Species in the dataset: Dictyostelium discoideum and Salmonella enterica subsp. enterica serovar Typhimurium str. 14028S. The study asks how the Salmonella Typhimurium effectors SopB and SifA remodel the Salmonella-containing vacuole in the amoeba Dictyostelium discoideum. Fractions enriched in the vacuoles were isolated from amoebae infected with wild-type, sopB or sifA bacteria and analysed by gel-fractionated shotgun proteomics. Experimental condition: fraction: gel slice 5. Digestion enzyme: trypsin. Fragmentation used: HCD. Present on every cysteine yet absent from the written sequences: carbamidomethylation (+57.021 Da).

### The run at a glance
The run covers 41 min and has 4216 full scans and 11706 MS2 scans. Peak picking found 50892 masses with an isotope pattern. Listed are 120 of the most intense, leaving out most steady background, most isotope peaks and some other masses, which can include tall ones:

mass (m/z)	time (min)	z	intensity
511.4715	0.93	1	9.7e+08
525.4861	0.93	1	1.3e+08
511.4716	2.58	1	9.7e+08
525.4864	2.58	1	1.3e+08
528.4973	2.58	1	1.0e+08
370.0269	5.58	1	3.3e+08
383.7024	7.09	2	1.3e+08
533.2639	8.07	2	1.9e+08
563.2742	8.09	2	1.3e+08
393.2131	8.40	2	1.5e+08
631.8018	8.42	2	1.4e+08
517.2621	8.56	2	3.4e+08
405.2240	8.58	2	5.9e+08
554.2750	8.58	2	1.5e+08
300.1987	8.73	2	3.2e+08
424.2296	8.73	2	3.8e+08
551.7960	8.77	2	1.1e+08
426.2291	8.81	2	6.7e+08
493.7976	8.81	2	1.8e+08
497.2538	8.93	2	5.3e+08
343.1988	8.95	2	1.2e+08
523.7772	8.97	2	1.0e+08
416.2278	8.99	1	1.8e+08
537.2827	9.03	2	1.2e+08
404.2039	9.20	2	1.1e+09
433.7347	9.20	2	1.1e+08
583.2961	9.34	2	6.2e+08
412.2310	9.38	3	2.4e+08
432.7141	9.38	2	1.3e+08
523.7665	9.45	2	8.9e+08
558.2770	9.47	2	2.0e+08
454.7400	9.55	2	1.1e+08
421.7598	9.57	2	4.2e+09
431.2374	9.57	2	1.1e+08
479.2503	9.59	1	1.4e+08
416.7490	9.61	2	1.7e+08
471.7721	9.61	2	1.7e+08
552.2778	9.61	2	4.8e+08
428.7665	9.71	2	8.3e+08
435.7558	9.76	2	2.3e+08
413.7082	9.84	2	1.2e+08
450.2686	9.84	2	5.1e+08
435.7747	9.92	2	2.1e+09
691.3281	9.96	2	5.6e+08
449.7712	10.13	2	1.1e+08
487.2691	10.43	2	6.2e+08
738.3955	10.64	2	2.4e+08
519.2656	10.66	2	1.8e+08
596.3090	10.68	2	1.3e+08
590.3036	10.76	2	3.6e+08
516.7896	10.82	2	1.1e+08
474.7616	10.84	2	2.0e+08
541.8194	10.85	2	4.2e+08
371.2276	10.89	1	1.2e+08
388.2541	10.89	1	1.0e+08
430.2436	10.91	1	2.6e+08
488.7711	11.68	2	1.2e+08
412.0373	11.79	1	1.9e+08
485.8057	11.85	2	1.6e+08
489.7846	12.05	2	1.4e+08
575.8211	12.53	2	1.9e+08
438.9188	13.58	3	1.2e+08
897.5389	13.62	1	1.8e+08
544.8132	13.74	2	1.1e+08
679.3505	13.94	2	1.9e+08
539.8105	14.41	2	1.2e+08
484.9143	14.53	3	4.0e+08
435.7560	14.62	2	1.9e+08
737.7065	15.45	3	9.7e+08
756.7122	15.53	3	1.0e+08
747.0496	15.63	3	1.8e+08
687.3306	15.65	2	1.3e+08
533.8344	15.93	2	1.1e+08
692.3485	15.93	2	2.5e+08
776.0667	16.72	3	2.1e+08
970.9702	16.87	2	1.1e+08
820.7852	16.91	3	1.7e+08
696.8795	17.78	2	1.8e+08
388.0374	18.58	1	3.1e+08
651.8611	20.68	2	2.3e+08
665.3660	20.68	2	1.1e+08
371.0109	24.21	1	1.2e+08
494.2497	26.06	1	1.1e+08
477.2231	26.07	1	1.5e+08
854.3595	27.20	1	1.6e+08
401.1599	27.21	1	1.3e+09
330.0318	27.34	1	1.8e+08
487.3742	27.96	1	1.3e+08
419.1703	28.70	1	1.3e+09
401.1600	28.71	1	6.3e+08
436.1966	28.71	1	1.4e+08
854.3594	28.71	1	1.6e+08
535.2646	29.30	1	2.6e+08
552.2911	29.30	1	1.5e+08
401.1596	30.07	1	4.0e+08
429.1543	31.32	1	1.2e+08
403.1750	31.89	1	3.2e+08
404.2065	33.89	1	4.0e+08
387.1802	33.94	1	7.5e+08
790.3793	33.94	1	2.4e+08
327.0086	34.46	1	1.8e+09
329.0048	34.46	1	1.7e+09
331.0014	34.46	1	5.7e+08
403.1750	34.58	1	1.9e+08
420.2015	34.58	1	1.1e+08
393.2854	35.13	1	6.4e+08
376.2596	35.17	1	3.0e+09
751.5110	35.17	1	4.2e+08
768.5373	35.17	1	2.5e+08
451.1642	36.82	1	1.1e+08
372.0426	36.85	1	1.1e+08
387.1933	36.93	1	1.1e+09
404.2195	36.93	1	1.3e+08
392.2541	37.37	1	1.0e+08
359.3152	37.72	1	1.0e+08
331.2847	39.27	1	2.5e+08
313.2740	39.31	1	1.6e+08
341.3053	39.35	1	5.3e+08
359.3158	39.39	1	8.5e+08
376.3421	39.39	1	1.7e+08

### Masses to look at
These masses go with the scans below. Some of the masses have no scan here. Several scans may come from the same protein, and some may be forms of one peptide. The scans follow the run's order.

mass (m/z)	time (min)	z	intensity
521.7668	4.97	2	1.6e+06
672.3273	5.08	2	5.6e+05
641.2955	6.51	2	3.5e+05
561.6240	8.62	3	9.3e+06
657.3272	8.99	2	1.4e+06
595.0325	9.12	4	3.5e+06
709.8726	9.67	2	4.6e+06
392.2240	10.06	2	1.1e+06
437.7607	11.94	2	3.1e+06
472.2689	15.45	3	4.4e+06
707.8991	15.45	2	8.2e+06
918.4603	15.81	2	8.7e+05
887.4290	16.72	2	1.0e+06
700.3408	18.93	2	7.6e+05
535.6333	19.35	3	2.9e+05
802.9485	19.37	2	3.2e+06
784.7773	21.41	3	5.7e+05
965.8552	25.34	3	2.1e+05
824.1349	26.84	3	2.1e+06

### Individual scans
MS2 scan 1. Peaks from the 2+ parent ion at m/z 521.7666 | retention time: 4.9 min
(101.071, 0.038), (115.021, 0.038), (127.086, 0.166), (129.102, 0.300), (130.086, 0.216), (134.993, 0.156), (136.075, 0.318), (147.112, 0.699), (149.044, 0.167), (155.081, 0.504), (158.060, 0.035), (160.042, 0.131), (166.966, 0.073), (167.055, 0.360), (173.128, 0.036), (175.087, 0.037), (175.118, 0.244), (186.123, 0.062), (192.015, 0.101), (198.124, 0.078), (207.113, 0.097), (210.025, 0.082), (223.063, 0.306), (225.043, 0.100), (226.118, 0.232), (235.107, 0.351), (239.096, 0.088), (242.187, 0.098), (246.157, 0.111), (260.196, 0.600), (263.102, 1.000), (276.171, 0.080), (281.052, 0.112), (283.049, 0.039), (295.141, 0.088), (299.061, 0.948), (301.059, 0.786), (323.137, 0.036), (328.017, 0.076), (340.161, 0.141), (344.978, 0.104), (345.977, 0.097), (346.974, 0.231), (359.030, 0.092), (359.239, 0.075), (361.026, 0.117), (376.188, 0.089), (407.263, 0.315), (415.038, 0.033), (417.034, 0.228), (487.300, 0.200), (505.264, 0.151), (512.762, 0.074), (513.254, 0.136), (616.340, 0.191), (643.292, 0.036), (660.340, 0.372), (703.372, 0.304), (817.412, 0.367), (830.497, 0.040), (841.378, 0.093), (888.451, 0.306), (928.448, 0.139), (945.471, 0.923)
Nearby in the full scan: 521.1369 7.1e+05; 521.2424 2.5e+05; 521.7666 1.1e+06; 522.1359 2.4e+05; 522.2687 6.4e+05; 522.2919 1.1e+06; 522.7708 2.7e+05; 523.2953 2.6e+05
Fragment assignments:
ion	m/z
immonium Q	101.071
a(2)	127.086
b(2)	155.081
y(1)	175.118
a(3)	198.124
b(3)	226.118
y(2)	246.157
b(4)-NH3	323.137
b(4)	340.161
y(3)	359.239
y(4)	487.300
precursor-H2O++	512.762
precursor-NH3++	513.254
y(5)	616.340
y(6)	703.372
y(7)	817.412
y(8)	888.451
y(9)-NH3	928.448
y(9)	945.471
Assignment: PGANSEQLAR (very high, 99%)
Source protein: 3-hydroxy-3-methylglutaryl-coenzyme A reductase 2 (hmgB, P34136)

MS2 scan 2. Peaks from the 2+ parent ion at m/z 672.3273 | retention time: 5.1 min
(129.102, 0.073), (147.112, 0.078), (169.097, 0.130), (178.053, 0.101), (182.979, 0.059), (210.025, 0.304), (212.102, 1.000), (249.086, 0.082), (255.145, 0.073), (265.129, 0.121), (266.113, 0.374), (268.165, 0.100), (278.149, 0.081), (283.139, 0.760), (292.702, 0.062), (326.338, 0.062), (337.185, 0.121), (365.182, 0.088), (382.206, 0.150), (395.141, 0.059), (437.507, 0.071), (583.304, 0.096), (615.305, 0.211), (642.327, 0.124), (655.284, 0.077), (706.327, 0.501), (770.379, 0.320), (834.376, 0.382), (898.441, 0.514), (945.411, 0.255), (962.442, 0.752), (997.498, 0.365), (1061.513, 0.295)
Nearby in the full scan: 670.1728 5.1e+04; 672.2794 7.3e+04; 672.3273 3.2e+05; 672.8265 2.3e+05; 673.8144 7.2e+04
Fragment assignments:
ion	m/z
internal PA	169.097
b(2)	212.102
a(3)	255.145
b(3)-H2O	265.129
b(3)-NH3	266.113
internal PAV	268.165
b(3)	283.139
b(4)-NH3	365.182
b(4)	382.206
y(12)-CH4SO++	583.304
y(12)++	615.305
y(7)-CH4SO	642.327
y(7)	706.327
y(8)	834.376
y(9)-CH4SO	898.441
y(9)-NH3	945.411
y(9)	962.442
y(10)	1061.513
Assignment: NPAVQQGAM(ox)NAAR (very high, 99%)
Source protein: BAR domain-containing protein (DDB_G0287257, Q54KM5)

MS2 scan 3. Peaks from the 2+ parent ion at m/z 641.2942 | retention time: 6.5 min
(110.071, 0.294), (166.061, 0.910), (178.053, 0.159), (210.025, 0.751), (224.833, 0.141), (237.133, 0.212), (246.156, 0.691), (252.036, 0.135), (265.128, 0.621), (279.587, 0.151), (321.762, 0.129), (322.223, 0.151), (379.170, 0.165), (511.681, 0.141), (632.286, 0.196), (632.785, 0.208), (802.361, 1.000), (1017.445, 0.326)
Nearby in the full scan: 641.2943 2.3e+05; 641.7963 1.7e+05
Fragment assignments:
ion	m/z
immonium H	110.071
b(1)	166.061
a(2)	237.133
y(2)	246.156
b(2)	265.128
b(3)	379.170
precursor-H2O++	632.286
precursor-NH3++	632.785
y(8)	802.361
y(10)	1017.445
Assignment: (fo)-HVNTPAGTDDAR (low, 40%); else something else (low, 60%)
Source protein: TROVE domain-containing protein (DDB_G0281913, Q54T94), if the peptide is right

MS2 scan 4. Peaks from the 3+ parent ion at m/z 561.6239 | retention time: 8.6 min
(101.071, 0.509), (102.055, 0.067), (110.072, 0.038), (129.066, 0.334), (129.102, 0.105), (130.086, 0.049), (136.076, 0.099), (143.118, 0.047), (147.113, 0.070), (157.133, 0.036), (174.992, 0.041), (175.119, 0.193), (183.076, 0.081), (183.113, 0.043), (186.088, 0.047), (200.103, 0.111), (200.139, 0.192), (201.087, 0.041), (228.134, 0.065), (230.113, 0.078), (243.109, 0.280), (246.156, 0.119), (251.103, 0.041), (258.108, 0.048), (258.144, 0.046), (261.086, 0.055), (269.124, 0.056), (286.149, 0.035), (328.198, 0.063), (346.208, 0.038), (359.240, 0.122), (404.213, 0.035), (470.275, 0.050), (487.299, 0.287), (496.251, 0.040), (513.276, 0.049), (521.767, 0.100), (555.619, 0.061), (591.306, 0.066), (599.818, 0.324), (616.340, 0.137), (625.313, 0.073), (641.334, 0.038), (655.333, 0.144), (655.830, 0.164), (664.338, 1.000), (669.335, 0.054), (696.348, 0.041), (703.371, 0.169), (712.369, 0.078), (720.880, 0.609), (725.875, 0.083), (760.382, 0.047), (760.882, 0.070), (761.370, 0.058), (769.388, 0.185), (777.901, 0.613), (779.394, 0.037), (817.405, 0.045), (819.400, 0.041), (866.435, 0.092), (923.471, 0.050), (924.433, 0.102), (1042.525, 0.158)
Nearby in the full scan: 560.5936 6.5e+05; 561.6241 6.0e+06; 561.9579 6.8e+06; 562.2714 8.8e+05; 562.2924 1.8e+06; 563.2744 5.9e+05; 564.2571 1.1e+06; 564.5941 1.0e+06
Against scan 1, this peptide measures about 640.33 Da heavier. Shared peaks include that scan's y(1), y(2), y(3), y(4), y(5) and y(6).
Fragment assignments:
ion	m/z
a(2)	101.071
immonium E	102.055
b(2)	129.066
y(1)	175.119
internal AN	186.088
internal NL-CO	200.139
internal NL	228.134
internal EQ-CO	230.113
b(3)	243.109
y(2)	246.156
internal EQ	258.108
internal ER	286.149
y(3)	359.240
y(4)-NH3	470.275
y(4)	487.299
internal NLER	513.276
y(10)++	521.767
precursor-H2O+++	555.619
y(11)-NH3++	591.306
y(11)++	599.818
y(5)	616.340
b(6)	641.334
y(12)-H2O++	655.333
y(12)-NH3++	655.830
y(12)++	664.338
y(6)	703.371
y(13)-NH3++	712.369
y(13)++	720.880
y(14)-NH3++	769.388
y(14)++	777.901
y(10)	1042.525
Assignment: GANLERPGANSEQLAR (very high, 99%)
Source protein: 3-hydroxy-3-methylglutaryl-coenzyme A reductase 2 (hmgB, P34136)

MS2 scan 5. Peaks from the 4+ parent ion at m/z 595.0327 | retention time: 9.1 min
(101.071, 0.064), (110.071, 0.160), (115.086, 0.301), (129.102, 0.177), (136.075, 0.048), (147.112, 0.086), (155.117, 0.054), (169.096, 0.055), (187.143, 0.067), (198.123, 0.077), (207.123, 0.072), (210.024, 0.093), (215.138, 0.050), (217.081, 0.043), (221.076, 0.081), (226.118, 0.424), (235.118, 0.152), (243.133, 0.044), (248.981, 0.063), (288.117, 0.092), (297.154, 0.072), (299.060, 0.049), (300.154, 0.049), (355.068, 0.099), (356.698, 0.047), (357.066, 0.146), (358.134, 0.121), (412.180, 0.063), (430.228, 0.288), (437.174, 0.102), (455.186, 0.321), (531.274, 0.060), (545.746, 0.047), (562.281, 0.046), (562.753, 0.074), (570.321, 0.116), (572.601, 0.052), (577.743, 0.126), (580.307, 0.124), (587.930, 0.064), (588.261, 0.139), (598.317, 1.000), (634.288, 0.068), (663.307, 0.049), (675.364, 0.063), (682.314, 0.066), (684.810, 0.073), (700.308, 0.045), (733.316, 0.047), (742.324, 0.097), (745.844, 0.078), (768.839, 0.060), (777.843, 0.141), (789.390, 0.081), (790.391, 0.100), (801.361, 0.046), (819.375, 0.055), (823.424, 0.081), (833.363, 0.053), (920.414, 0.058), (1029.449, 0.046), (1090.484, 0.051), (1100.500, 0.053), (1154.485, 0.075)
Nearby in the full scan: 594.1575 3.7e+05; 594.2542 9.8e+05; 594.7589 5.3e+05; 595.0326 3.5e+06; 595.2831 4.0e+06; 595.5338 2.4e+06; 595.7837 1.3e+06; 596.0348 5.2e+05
Fragment assignments:
ion	m/z
immonium Q	101.071
immonium H	110.071
internal AP	169.096
internal TI-CO	187.143
internal PQ-CO	198.123
internal PH-CO	207.123
internal TI	215.138
internal DT	217.081
y(2)	221.076
internal PQ	226.118
internal PH	235.118
internal ADT	288.117
internal APQ	297.154
y(3)	358.134
internal PQAD	412.180
b(4)	430.228
y(4)-H2O	437.174
y(4)	455.186
y(10)-CH4SO++	545.746
a(6)	570.321
y(10)++	577.743
b(6)-H2O	580.307
b(6)	598.317
y(11)++	634.288
y(6)	682.314
y(12)++	684.810
y(13)-H2O++	733.316
y(13)++	742.324
y(14)-CH4SO++	745.844
y(14)-H2O++	768.839
y(14)++	777.843
y(7)-H2O	801.361
y(7)	819.375
b(8)	823.424
y(15)-NH3++	833.363
y(8)	920.414
y(10)-CH4SO	1090.484
y(10)	1154.485
Assignment: KTEAPAPQADTISM(ox)THNLPHSD (very high, 99%)
Source protein: 3-hydroxy-3-methylglutaryl-coenzyme A reductase 2 (hmgB, P34136)

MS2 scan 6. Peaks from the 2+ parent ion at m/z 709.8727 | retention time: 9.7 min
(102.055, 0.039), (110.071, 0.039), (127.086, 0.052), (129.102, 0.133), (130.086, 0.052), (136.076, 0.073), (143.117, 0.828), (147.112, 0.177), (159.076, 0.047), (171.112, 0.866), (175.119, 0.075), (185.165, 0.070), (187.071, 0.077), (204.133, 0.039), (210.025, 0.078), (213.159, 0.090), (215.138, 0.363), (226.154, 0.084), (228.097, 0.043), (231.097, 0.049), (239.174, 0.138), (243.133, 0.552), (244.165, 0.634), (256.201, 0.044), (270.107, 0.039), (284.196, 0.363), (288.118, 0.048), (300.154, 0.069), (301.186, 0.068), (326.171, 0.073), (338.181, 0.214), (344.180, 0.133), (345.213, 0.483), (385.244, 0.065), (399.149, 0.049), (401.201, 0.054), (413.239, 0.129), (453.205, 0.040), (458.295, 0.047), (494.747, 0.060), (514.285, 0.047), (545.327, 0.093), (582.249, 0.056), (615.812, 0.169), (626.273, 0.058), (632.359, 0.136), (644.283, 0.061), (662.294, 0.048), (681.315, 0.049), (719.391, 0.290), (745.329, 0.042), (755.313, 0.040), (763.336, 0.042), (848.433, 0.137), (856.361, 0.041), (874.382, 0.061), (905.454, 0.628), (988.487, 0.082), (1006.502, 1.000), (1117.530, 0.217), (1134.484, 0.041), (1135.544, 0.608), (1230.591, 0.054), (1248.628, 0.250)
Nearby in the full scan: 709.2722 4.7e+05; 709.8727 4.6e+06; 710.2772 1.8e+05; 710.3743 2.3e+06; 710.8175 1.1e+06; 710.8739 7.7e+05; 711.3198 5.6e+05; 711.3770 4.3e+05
Fragment assignments:
ion	m/z
immonium E	102.055
y(1)-H2O	129.102
y(1)-NH3	130.086
a(2)	143.117
y(1)	147.112
internal TG	159.076
b(2)	171.112
internal VI-CO	185.165
internal GE	187.071
internal VI	213.159
internal IT	215.138
y(2)-H2O	226.154
internal ET	231.097
internal IE	243.133
y(2)	244.165
a(3)	256.201
internal ETG-H2O	270.107
b(3)	284.196
internal ETG	288.118
internal IET-H2O	326.171
internal IET	344.180
y(3)	345.213
a(4)	385.244
internal IETG	401.201
b(4)	413.239
y(4)	458.295
y(10)-H2O++	494.747
b(5)	514.285
y(5)	545.327
y(12)-H2O++	615.812
y(6)	632.359
y(7)	719.391
y(8)	848.433
y(9)	905.454
y(10)-H2O	988.487
y(10)	1006.502
y(11)-H2O	1117.530
y(11)	1135.544
y(12)	1248.628
Assignment: AVIETGESSSITPK (very high, 99%)
Source protein: TROVE domain-containing protein (DDB_G0281913, Q54T94)

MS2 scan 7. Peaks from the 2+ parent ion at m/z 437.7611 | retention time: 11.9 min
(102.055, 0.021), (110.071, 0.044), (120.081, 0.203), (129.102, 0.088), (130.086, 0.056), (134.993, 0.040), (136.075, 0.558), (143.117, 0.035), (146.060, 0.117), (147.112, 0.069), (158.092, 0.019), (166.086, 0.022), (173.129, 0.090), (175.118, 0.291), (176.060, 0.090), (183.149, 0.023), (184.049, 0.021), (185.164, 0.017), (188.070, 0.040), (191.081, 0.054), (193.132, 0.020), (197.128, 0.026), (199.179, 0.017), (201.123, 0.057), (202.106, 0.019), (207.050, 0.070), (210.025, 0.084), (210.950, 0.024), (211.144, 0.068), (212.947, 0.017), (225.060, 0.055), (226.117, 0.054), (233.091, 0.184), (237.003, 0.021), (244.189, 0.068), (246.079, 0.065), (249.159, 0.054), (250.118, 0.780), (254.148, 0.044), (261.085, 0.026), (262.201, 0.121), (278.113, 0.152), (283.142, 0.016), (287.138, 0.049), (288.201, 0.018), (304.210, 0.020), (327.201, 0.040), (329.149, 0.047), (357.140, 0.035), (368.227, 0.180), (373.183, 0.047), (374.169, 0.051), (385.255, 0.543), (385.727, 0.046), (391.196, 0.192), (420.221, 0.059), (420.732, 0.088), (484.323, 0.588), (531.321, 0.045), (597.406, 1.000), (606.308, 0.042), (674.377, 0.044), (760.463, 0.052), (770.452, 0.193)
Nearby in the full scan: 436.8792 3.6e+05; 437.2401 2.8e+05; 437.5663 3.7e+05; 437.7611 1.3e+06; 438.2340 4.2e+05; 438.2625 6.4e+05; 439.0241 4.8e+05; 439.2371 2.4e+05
Fragment assignments:
ion	m/z
immonium Y	136.075
y(1)-NH3	158.092
y(1)	175.118
internal PL-CO	183.149
internal VP	197.128
internal PL	211.144
a(2)	250.118
b(2)-NH3	261.085
b(2)	278.113
y(2)	288.201
y(3)-NH3	368.227
b(3)-H2O	373.183
b(3)-NH3	374.169
y(3)	385.255
b(3)	391.196
y(4)	484.323
y(5)	597.406
y(6)	760.463
Assignment: NYLVPLR (high, 95%)
Source protein: TROVE domain-containing protein (DDB_G0281913, Q54T94)

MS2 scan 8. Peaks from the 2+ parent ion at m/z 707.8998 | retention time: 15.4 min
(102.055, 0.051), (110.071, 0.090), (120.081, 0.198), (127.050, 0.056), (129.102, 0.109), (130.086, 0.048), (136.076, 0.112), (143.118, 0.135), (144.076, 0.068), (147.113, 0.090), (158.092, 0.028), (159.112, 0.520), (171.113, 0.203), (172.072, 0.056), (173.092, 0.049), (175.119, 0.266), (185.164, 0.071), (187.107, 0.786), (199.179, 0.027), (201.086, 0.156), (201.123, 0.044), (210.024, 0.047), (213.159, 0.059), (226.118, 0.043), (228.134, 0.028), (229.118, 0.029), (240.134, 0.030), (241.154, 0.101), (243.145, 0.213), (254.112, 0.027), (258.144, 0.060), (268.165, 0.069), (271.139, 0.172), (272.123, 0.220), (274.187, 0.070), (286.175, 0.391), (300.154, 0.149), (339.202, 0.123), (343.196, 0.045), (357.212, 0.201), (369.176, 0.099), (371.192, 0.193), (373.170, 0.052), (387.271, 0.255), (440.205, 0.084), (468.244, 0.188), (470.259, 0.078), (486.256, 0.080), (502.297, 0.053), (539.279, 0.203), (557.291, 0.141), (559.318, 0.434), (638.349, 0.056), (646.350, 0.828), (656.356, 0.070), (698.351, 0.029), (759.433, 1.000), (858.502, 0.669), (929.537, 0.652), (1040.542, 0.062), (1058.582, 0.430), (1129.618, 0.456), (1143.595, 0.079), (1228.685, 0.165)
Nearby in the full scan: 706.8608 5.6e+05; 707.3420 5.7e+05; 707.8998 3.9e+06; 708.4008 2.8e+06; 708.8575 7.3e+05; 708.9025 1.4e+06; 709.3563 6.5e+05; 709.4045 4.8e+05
Fragment assignments:
ion	m/z
immonium E	102.055
internal VA-CO	143.118
y(1)-NH3	158.092
a(2)	159.112
internal VA	171.113
internal AE-CO	173.092
y(1)	175.119
internal VI-CO	185.164
b(2)	187.107
internal AE	201.086
internal IS	201.123
internal VI	213.159
internal DI	229.118
internal ISG-H2O	240.134
internal AEA-H2O	254.112
internal ISG	258.144
b(3)-H2O	268.165
internal AEA	272.123
y(2)	274.187
b(3)	286.175
internal VAE	300.154
b(4)-H2O	339.202
b(4)	357.212
internal VAEA	371.192
internal ISGD	373.170
y(3)	387.271
b(5)-H2O	468.244
b(5)	486.256
y(4)	502.297
b(6)-H2O	539.279
b(6)	557.291
y(5)	559.318
b(7)-H2O	638.349
y(6)	646.350
b(7)	656.356
y(7)	759.433
y(8)	858.502
y(9)	929.537
y(10)	1058.582
y(11)	1129.618
y(12)	1228.685
Assignment: SVVAEAVISGDIVR (very high, 99%)
Source protein: 3-hydroxy-3-methylglutaryl-coenzyme A reductase 2 (hmgB, P34136)

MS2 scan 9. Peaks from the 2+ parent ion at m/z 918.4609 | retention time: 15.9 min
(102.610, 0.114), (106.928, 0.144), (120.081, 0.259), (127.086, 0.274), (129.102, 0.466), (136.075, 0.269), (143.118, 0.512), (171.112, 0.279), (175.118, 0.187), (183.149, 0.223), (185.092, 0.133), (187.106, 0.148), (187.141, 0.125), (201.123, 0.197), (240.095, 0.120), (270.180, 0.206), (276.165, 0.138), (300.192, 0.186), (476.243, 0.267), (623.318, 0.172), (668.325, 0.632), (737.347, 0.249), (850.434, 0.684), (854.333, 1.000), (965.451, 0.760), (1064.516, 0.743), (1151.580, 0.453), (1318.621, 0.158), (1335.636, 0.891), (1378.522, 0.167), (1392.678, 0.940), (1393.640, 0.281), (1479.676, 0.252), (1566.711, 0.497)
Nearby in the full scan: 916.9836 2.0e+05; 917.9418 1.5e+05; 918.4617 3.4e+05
Fragment assignments:
ion	m/z
immonium F	120.081
a(2)	143.118
b(2)	171.112
y(1)	175.118
internal PS	185.092
internal VS	187.106
b(3)	270.180
internal LVS	300.192
y(4)	476.243
y(5)	623.318
y(12)++	668.325
y(6)	737.347
y(7)	850.434
y(8)	965.451
y(9)	1064.516
y(10)	1151.580
y(12)-NH3	1318.621
y(12)	1335.636
y(13)	1392.678
y(14)	1479.676
y(15)	1566.711
Assignment: GLVSSGPSSVDLNFETAR (very high, 99%)
Source protein: BAR domain-containing protein (DDB_G0287257, Q54KM5)

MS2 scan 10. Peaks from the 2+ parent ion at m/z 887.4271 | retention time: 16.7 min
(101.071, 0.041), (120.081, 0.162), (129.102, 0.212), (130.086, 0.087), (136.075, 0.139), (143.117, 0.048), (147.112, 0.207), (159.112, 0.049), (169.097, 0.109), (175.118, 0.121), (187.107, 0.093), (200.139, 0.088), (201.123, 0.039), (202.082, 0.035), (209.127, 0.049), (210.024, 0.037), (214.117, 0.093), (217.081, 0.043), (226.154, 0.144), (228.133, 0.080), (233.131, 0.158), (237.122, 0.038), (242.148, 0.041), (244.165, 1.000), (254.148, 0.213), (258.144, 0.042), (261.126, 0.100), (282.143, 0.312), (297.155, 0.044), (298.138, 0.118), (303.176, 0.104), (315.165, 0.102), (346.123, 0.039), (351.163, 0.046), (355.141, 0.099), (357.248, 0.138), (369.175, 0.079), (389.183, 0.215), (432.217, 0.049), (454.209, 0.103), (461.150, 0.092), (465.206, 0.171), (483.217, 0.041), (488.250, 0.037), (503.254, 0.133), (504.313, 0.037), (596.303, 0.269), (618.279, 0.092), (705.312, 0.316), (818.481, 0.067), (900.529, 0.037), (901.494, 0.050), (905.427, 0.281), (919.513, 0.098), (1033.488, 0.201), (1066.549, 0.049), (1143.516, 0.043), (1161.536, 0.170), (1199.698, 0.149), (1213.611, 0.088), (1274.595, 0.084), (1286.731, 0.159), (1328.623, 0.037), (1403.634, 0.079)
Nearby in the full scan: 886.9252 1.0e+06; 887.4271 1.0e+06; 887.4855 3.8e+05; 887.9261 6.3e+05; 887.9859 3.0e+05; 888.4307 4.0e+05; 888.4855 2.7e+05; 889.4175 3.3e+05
Fragment assignments:
ion	m/z
immonium F	120.081
y(1)-H2O	129.102
y(1)-NH3	130.086
y(1)	147.112
a(2)	159.112
b(2)-H2O	169.097
b(2)	187.107
internal SGG	202.082
y(2)-H2O	226.154
internal GGI	228.133
y(2)	244.165
b(3)-H2O	298.138
internal SGGI	315.165
internal SEE	346.123
y(3)	357.248
internal SEED	461.150
y(4)	504.313
y(8)	818.481
y(9)-H2O	901.494
y(9)	919.513
y(10)	1066.549
y(11)	1213.611
y(12)	1328.623
Assignment: VSEEDFM(ox)TSGGIFIPK with an M+1 precursor (very high, 99%)
Source protein: Probable cytochrome P450 519E1 (cyp519E1, Q54LT7)

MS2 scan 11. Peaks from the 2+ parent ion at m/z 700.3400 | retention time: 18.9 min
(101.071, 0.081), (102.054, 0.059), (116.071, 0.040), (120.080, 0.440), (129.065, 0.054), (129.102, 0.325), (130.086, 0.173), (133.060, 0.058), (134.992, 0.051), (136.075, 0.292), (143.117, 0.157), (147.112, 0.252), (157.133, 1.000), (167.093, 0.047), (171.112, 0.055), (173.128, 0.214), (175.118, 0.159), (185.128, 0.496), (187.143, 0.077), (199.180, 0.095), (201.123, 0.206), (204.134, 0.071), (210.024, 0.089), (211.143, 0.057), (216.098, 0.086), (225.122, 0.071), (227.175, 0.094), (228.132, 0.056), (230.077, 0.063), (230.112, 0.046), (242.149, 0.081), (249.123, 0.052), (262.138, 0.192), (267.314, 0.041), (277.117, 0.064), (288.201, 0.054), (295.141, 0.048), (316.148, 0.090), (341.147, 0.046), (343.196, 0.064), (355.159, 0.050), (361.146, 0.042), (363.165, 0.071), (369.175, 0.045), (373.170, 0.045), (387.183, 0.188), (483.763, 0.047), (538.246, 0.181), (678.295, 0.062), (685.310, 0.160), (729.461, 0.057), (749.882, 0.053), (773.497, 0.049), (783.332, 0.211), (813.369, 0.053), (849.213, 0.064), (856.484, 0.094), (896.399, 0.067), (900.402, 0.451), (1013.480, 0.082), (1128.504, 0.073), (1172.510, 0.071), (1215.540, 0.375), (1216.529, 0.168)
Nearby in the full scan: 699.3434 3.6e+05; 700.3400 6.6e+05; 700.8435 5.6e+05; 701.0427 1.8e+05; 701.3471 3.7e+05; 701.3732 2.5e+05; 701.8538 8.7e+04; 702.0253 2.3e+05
Fragment assignments:
ion	m/z
immonium Q	101.071
immonium E	102.054
immonium F	120.080
y(1)-H2O	129.102
y(1)-NH3	130.086
y(1)	147.112
a(2)	157.133
internal LS-CO	173.128
b(2)	185.128
internal LS	201.123
y(2)	262.138
internal FE	277.117
internal FF	295.141
internal LSD	316.148
internal SQF	363.165
b(4)-H2O	369.175
y(3)-H2O	373.170
b(4)	387.183
y(4)	538.246
y(5)	685.310
y(6)	813.369
y(7)	900.402
y(8)	1013.480
y(9)	1128.504
y(10)	1215.540
Assignment: ALSDISQFFEDK (very high, 99%)
Source protein: BAR domain-containing protein (DDB_G0287257, Q54KM5)

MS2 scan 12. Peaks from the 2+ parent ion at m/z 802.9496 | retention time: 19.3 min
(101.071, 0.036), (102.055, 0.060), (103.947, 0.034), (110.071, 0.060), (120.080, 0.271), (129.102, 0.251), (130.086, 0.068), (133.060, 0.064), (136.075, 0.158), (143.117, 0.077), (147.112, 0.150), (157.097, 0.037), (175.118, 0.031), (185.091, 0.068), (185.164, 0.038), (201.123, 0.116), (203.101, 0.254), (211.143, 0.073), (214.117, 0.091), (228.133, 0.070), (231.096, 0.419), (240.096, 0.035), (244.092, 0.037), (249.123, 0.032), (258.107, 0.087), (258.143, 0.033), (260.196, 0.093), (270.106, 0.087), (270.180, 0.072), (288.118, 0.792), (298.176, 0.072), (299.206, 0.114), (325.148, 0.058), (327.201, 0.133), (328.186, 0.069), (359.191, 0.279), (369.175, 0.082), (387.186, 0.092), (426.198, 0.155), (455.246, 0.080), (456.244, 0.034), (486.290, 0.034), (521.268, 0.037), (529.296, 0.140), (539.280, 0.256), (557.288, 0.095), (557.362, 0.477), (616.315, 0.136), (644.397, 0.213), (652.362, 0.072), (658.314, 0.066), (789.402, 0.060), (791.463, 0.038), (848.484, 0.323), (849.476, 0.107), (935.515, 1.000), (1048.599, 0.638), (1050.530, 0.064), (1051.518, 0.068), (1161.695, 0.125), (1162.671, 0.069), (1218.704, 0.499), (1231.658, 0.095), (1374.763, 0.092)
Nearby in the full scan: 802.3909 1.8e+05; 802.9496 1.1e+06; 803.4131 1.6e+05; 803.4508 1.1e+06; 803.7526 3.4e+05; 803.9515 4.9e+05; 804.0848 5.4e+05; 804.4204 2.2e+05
Fragment assignments:
ion	m/z
immonium E	102.055
immonium F	120.080
y(1)-H2O	129.102
y(1)-NH3	130.086
y(1)	147.112
internal GV	157.097
internal SP	185.091
internal IS	201.123
a(2)	203.101
internal GVG	214.117
b(2)	231.096
internal ISG	258.143
y(2)	260.196
b(3)-H2O	270.106
internal VGL	270.180
b(3)	288.118
internal PSI	298.176
internal GVGL	327.201
a(4)	359.191
b(4)-H2O	369.175
b(4)	387.186
b(5)-H2O	426.198
a(6)	529.296
b(6)-H2O	539.280
b(6)	557.288
y(5)	557.362
y(6)	644.397
b(7)-H2O	652.362
y(7)	791.463
y(8)	848.484
y(9)	935.515
y(10)	1048.599
y(12)	1218.704
Assignment: TEGVGLISGFSPSILK (very high, 99%)
Source protein: TROVE domain-containing protein (DDB_G0281913, Q54T94)

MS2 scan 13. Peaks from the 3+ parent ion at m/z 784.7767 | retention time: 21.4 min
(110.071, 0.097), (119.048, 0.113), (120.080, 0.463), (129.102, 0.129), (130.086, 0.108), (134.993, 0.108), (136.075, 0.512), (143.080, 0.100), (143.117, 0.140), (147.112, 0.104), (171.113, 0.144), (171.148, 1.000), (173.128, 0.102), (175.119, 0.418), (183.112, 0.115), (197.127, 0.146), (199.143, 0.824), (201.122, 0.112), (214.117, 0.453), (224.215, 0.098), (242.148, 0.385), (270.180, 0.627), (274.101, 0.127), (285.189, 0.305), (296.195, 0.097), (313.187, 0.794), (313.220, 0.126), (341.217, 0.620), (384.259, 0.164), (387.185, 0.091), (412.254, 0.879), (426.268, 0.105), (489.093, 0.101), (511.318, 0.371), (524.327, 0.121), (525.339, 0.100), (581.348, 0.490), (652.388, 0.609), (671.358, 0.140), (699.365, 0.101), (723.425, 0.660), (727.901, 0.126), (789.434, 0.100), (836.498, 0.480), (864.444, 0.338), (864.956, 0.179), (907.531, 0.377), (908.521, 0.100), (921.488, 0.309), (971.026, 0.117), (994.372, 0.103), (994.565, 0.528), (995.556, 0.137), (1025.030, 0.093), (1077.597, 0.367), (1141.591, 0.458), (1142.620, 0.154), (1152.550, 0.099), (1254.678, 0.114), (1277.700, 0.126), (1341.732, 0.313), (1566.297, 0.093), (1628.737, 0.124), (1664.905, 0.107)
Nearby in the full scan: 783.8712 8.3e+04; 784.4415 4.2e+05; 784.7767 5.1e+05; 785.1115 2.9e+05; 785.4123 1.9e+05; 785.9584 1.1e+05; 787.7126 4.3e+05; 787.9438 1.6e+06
Fragment assignments:
ion	m/z
immonium H	110.071
internal AA	143.080
internal VA-CO	143.117
internal VA	171.113
a(2)	171.148
internal LS-CO	173.128
y(1)	175.119
internal LS-H2O	183.112
b(2)	199.143
internal LS	201.122
internal AAA	214.117
internal VAA	242.148
b(3)	270.180
internal SGE	274.101
internal VAAA	313.187
a(4)	313.220
b(4)	341.217
a(5)	384.259
internal LSGE	387.185
b(5)	412.254
b(6)	511.318
y(4)	524.327
y(5)	581.348
y(6)	652.388
y(13)++	671.358
y(7)	723.425
y(14)++	727.901
y(8)	836.498
y(17)++	864.444
y(9)	907.531
y(10)	994.565
y(11)	1141.591
y(12)	1254.678
y(13)	1341.732
Assignment: VVAAAVLSGELSLM(ox)SALAAGHLVR with an M+1 precursor (very high, 99%)
Source protein: 3-hydroxy-3-methylglutaryl-coenzyme A reductase 2 (hmgB, P34136)

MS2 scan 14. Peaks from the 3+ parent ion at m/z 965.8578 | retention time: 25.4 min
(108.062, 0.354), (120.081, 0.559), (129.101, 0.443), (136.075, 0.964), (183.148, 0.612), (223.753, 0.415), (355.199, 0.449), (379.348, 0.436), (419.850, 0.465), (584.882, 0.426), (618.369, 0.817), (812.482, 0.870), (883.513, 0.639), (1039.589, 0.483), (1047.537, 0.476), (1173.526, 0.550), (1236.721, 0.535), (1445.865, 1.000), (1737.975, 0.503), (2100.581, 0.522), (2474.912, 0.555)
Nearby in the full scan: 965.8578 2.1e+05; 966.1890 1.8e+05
Fragment assignments:
ion	m/z
y(1)-H2O	129.101
immonium Y	136.075
y(13)++	618.369
y(8)	812.482
y(9)	883.513
b(11)	1173.526
y(15)	1445.865
Assignment: VLGACCENVIGYIPIPVGVAGPILLDGK with an M+1 precursor (low, 60%); else something else (low, 40%)
Source protein: 3-hydroxy-3-methylglutaryl-coenzyme A reductase 2 (hmgB, P34136), if the peptide is right

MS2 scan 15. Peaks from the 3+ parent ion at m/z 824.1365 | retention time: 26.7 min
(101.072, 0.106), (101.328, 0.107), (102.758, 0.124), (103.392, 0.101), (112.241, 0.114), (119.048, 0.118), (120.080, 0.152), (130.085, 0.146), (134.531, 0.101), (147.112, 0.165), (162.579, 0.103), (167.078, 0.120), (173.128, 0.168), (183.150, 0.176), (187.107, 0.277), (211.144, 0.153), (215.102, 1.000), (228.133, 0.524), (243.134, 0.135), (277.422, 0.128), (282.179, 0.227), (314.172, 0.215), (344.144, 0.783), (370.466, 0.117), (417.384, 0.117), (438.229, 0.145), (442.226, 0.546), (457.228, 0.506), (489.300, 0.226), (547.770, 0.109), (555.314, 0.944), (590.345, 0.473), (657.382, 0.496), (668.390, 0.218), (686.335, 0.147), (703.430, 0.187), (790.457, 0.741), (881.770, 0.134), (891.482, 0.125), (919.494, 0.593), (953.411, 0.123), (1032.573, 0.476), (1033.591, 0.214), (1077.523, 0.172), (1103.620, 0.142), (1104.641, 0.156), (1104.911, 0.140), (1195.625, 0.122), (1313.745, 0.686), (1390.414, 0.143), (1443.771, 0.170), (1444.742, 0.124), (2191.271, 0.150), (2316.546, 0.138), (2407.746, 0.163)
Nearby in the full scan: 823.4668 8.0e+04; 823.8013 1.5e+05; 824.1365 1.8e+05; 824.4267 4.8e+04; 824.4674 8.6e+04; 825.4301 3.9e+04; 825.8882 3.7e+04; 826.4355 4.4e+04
Fragment assignments:
ion	m/z
y(1)-NH3	130.085
y(1)	147.112
a(2)	187.107
internal PL	211.144
b(2)	215.102
internal VQ	228.133
internal LE	243.134
internal PLA	282.179
b(3)	314.172
b(4)	442.226
y(4)	489.300
b(5)	555.314
y(5)	590.345
y(12)++	657.382
b(6)	668.390
y(6)	703.430
y(7)	790.457
y(8)	919.494
y(9)	1032.573
y(10)	1103.620
y(12)	1313.745
Assignment: DVVQLIGTTVEPLALESITTQLK with an M+2 precursor (very high, 99%)
Source protein: TROVE domain-containing protein (DDB_G0281913, Q54T94)

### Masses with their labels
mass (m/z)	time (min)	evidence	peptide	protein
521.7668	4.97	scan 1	PGANSEQLAR	hmgB
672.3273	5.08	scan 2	NPAVQQGAM(ox)NAAR	BAR domain-containing protein (Q54KM5)
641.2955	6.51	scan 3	(fo)-HVNTPAGTDDAR (only a guess)	TROVE domain-containing protein (Q54T94), if the peptide is right
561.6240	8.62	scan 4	GANLERPGANSEQLAR	hmgB
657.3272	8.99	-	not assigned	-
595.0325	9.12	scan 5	KTEAPAPQADTISM(ox)THNLPHSD	hmgB
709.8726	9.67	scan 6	AVIETGESSSITPK	TROVE domain-containing protein (Q54T94)
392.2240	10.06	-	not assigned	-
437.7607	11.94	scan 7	NYLVPLR	TROVE domain-containing protein (Q54T94)
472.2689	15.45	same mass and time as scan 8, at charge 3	SVVAEAVISGDIVR	hmgB
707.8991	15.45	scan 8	SVVAEAVISGDIVR	hmgB
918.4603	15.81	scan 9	GLVSSGPSSVDLNFETAR	BAR domain-containing protein (Q54KM5)
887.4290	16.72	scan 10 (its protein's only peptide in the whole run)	VSEEDFM(ox)TSGGIFIPK with an M+1 precursor	cyp519E1 (rests on one peptide)
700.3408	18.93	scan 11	ALSDISQFFEDK	BAR domain-containing protein (Q54KM5)
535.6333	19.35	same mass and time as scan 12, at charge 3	TEGVGLISGFSPSILK	TROVE domain-containing protein (Q54T94)
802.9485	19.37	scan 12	TEGVGLISGFSPSILK	TROVE domain-containing protein (Q54T94)
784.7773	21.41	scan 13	VVAAAVLSGELSLM(ox)SALAAGHLVR with an M+1 precursor	hmgB
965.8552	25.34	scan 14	VLGACCENVIGYIPIPVGVAGPILLDGK with an M+1 precursor (uncertain)	hmgB, if the peptide is right
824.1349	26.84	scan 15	DVVQLIGTTVEPLALESITTQLK with an M+2 precursor	TROVE domain-containing protein (Q54T94)

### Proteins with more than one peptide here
- Scans 1, 4, 5, 8 and 13: 5 peptides of 3-hydroxy-3-methylglutaryl-coenzyme A reductase 2 (hmgB, P34136). These scans cover residues 339-352, 458-497 and 505-526 of its 526 residues. Scan 14 may belong here too.
- Scans 2, 9 and 11: 3 peptides of BAR domain-containing protein (DDB_G0287257, Q54KM5). These scans cover residues 10-27, 170-181 and 474-486 of its 504 residues.
- Scans 6, 7, 12 and 15: 4 peptides of TROVE domain-containing protein (DDB_G0281913, Q54T94). These scans cover residues 123-145, 202-208 and 463-492 of its 509 residues. Scan 3 may belong here too.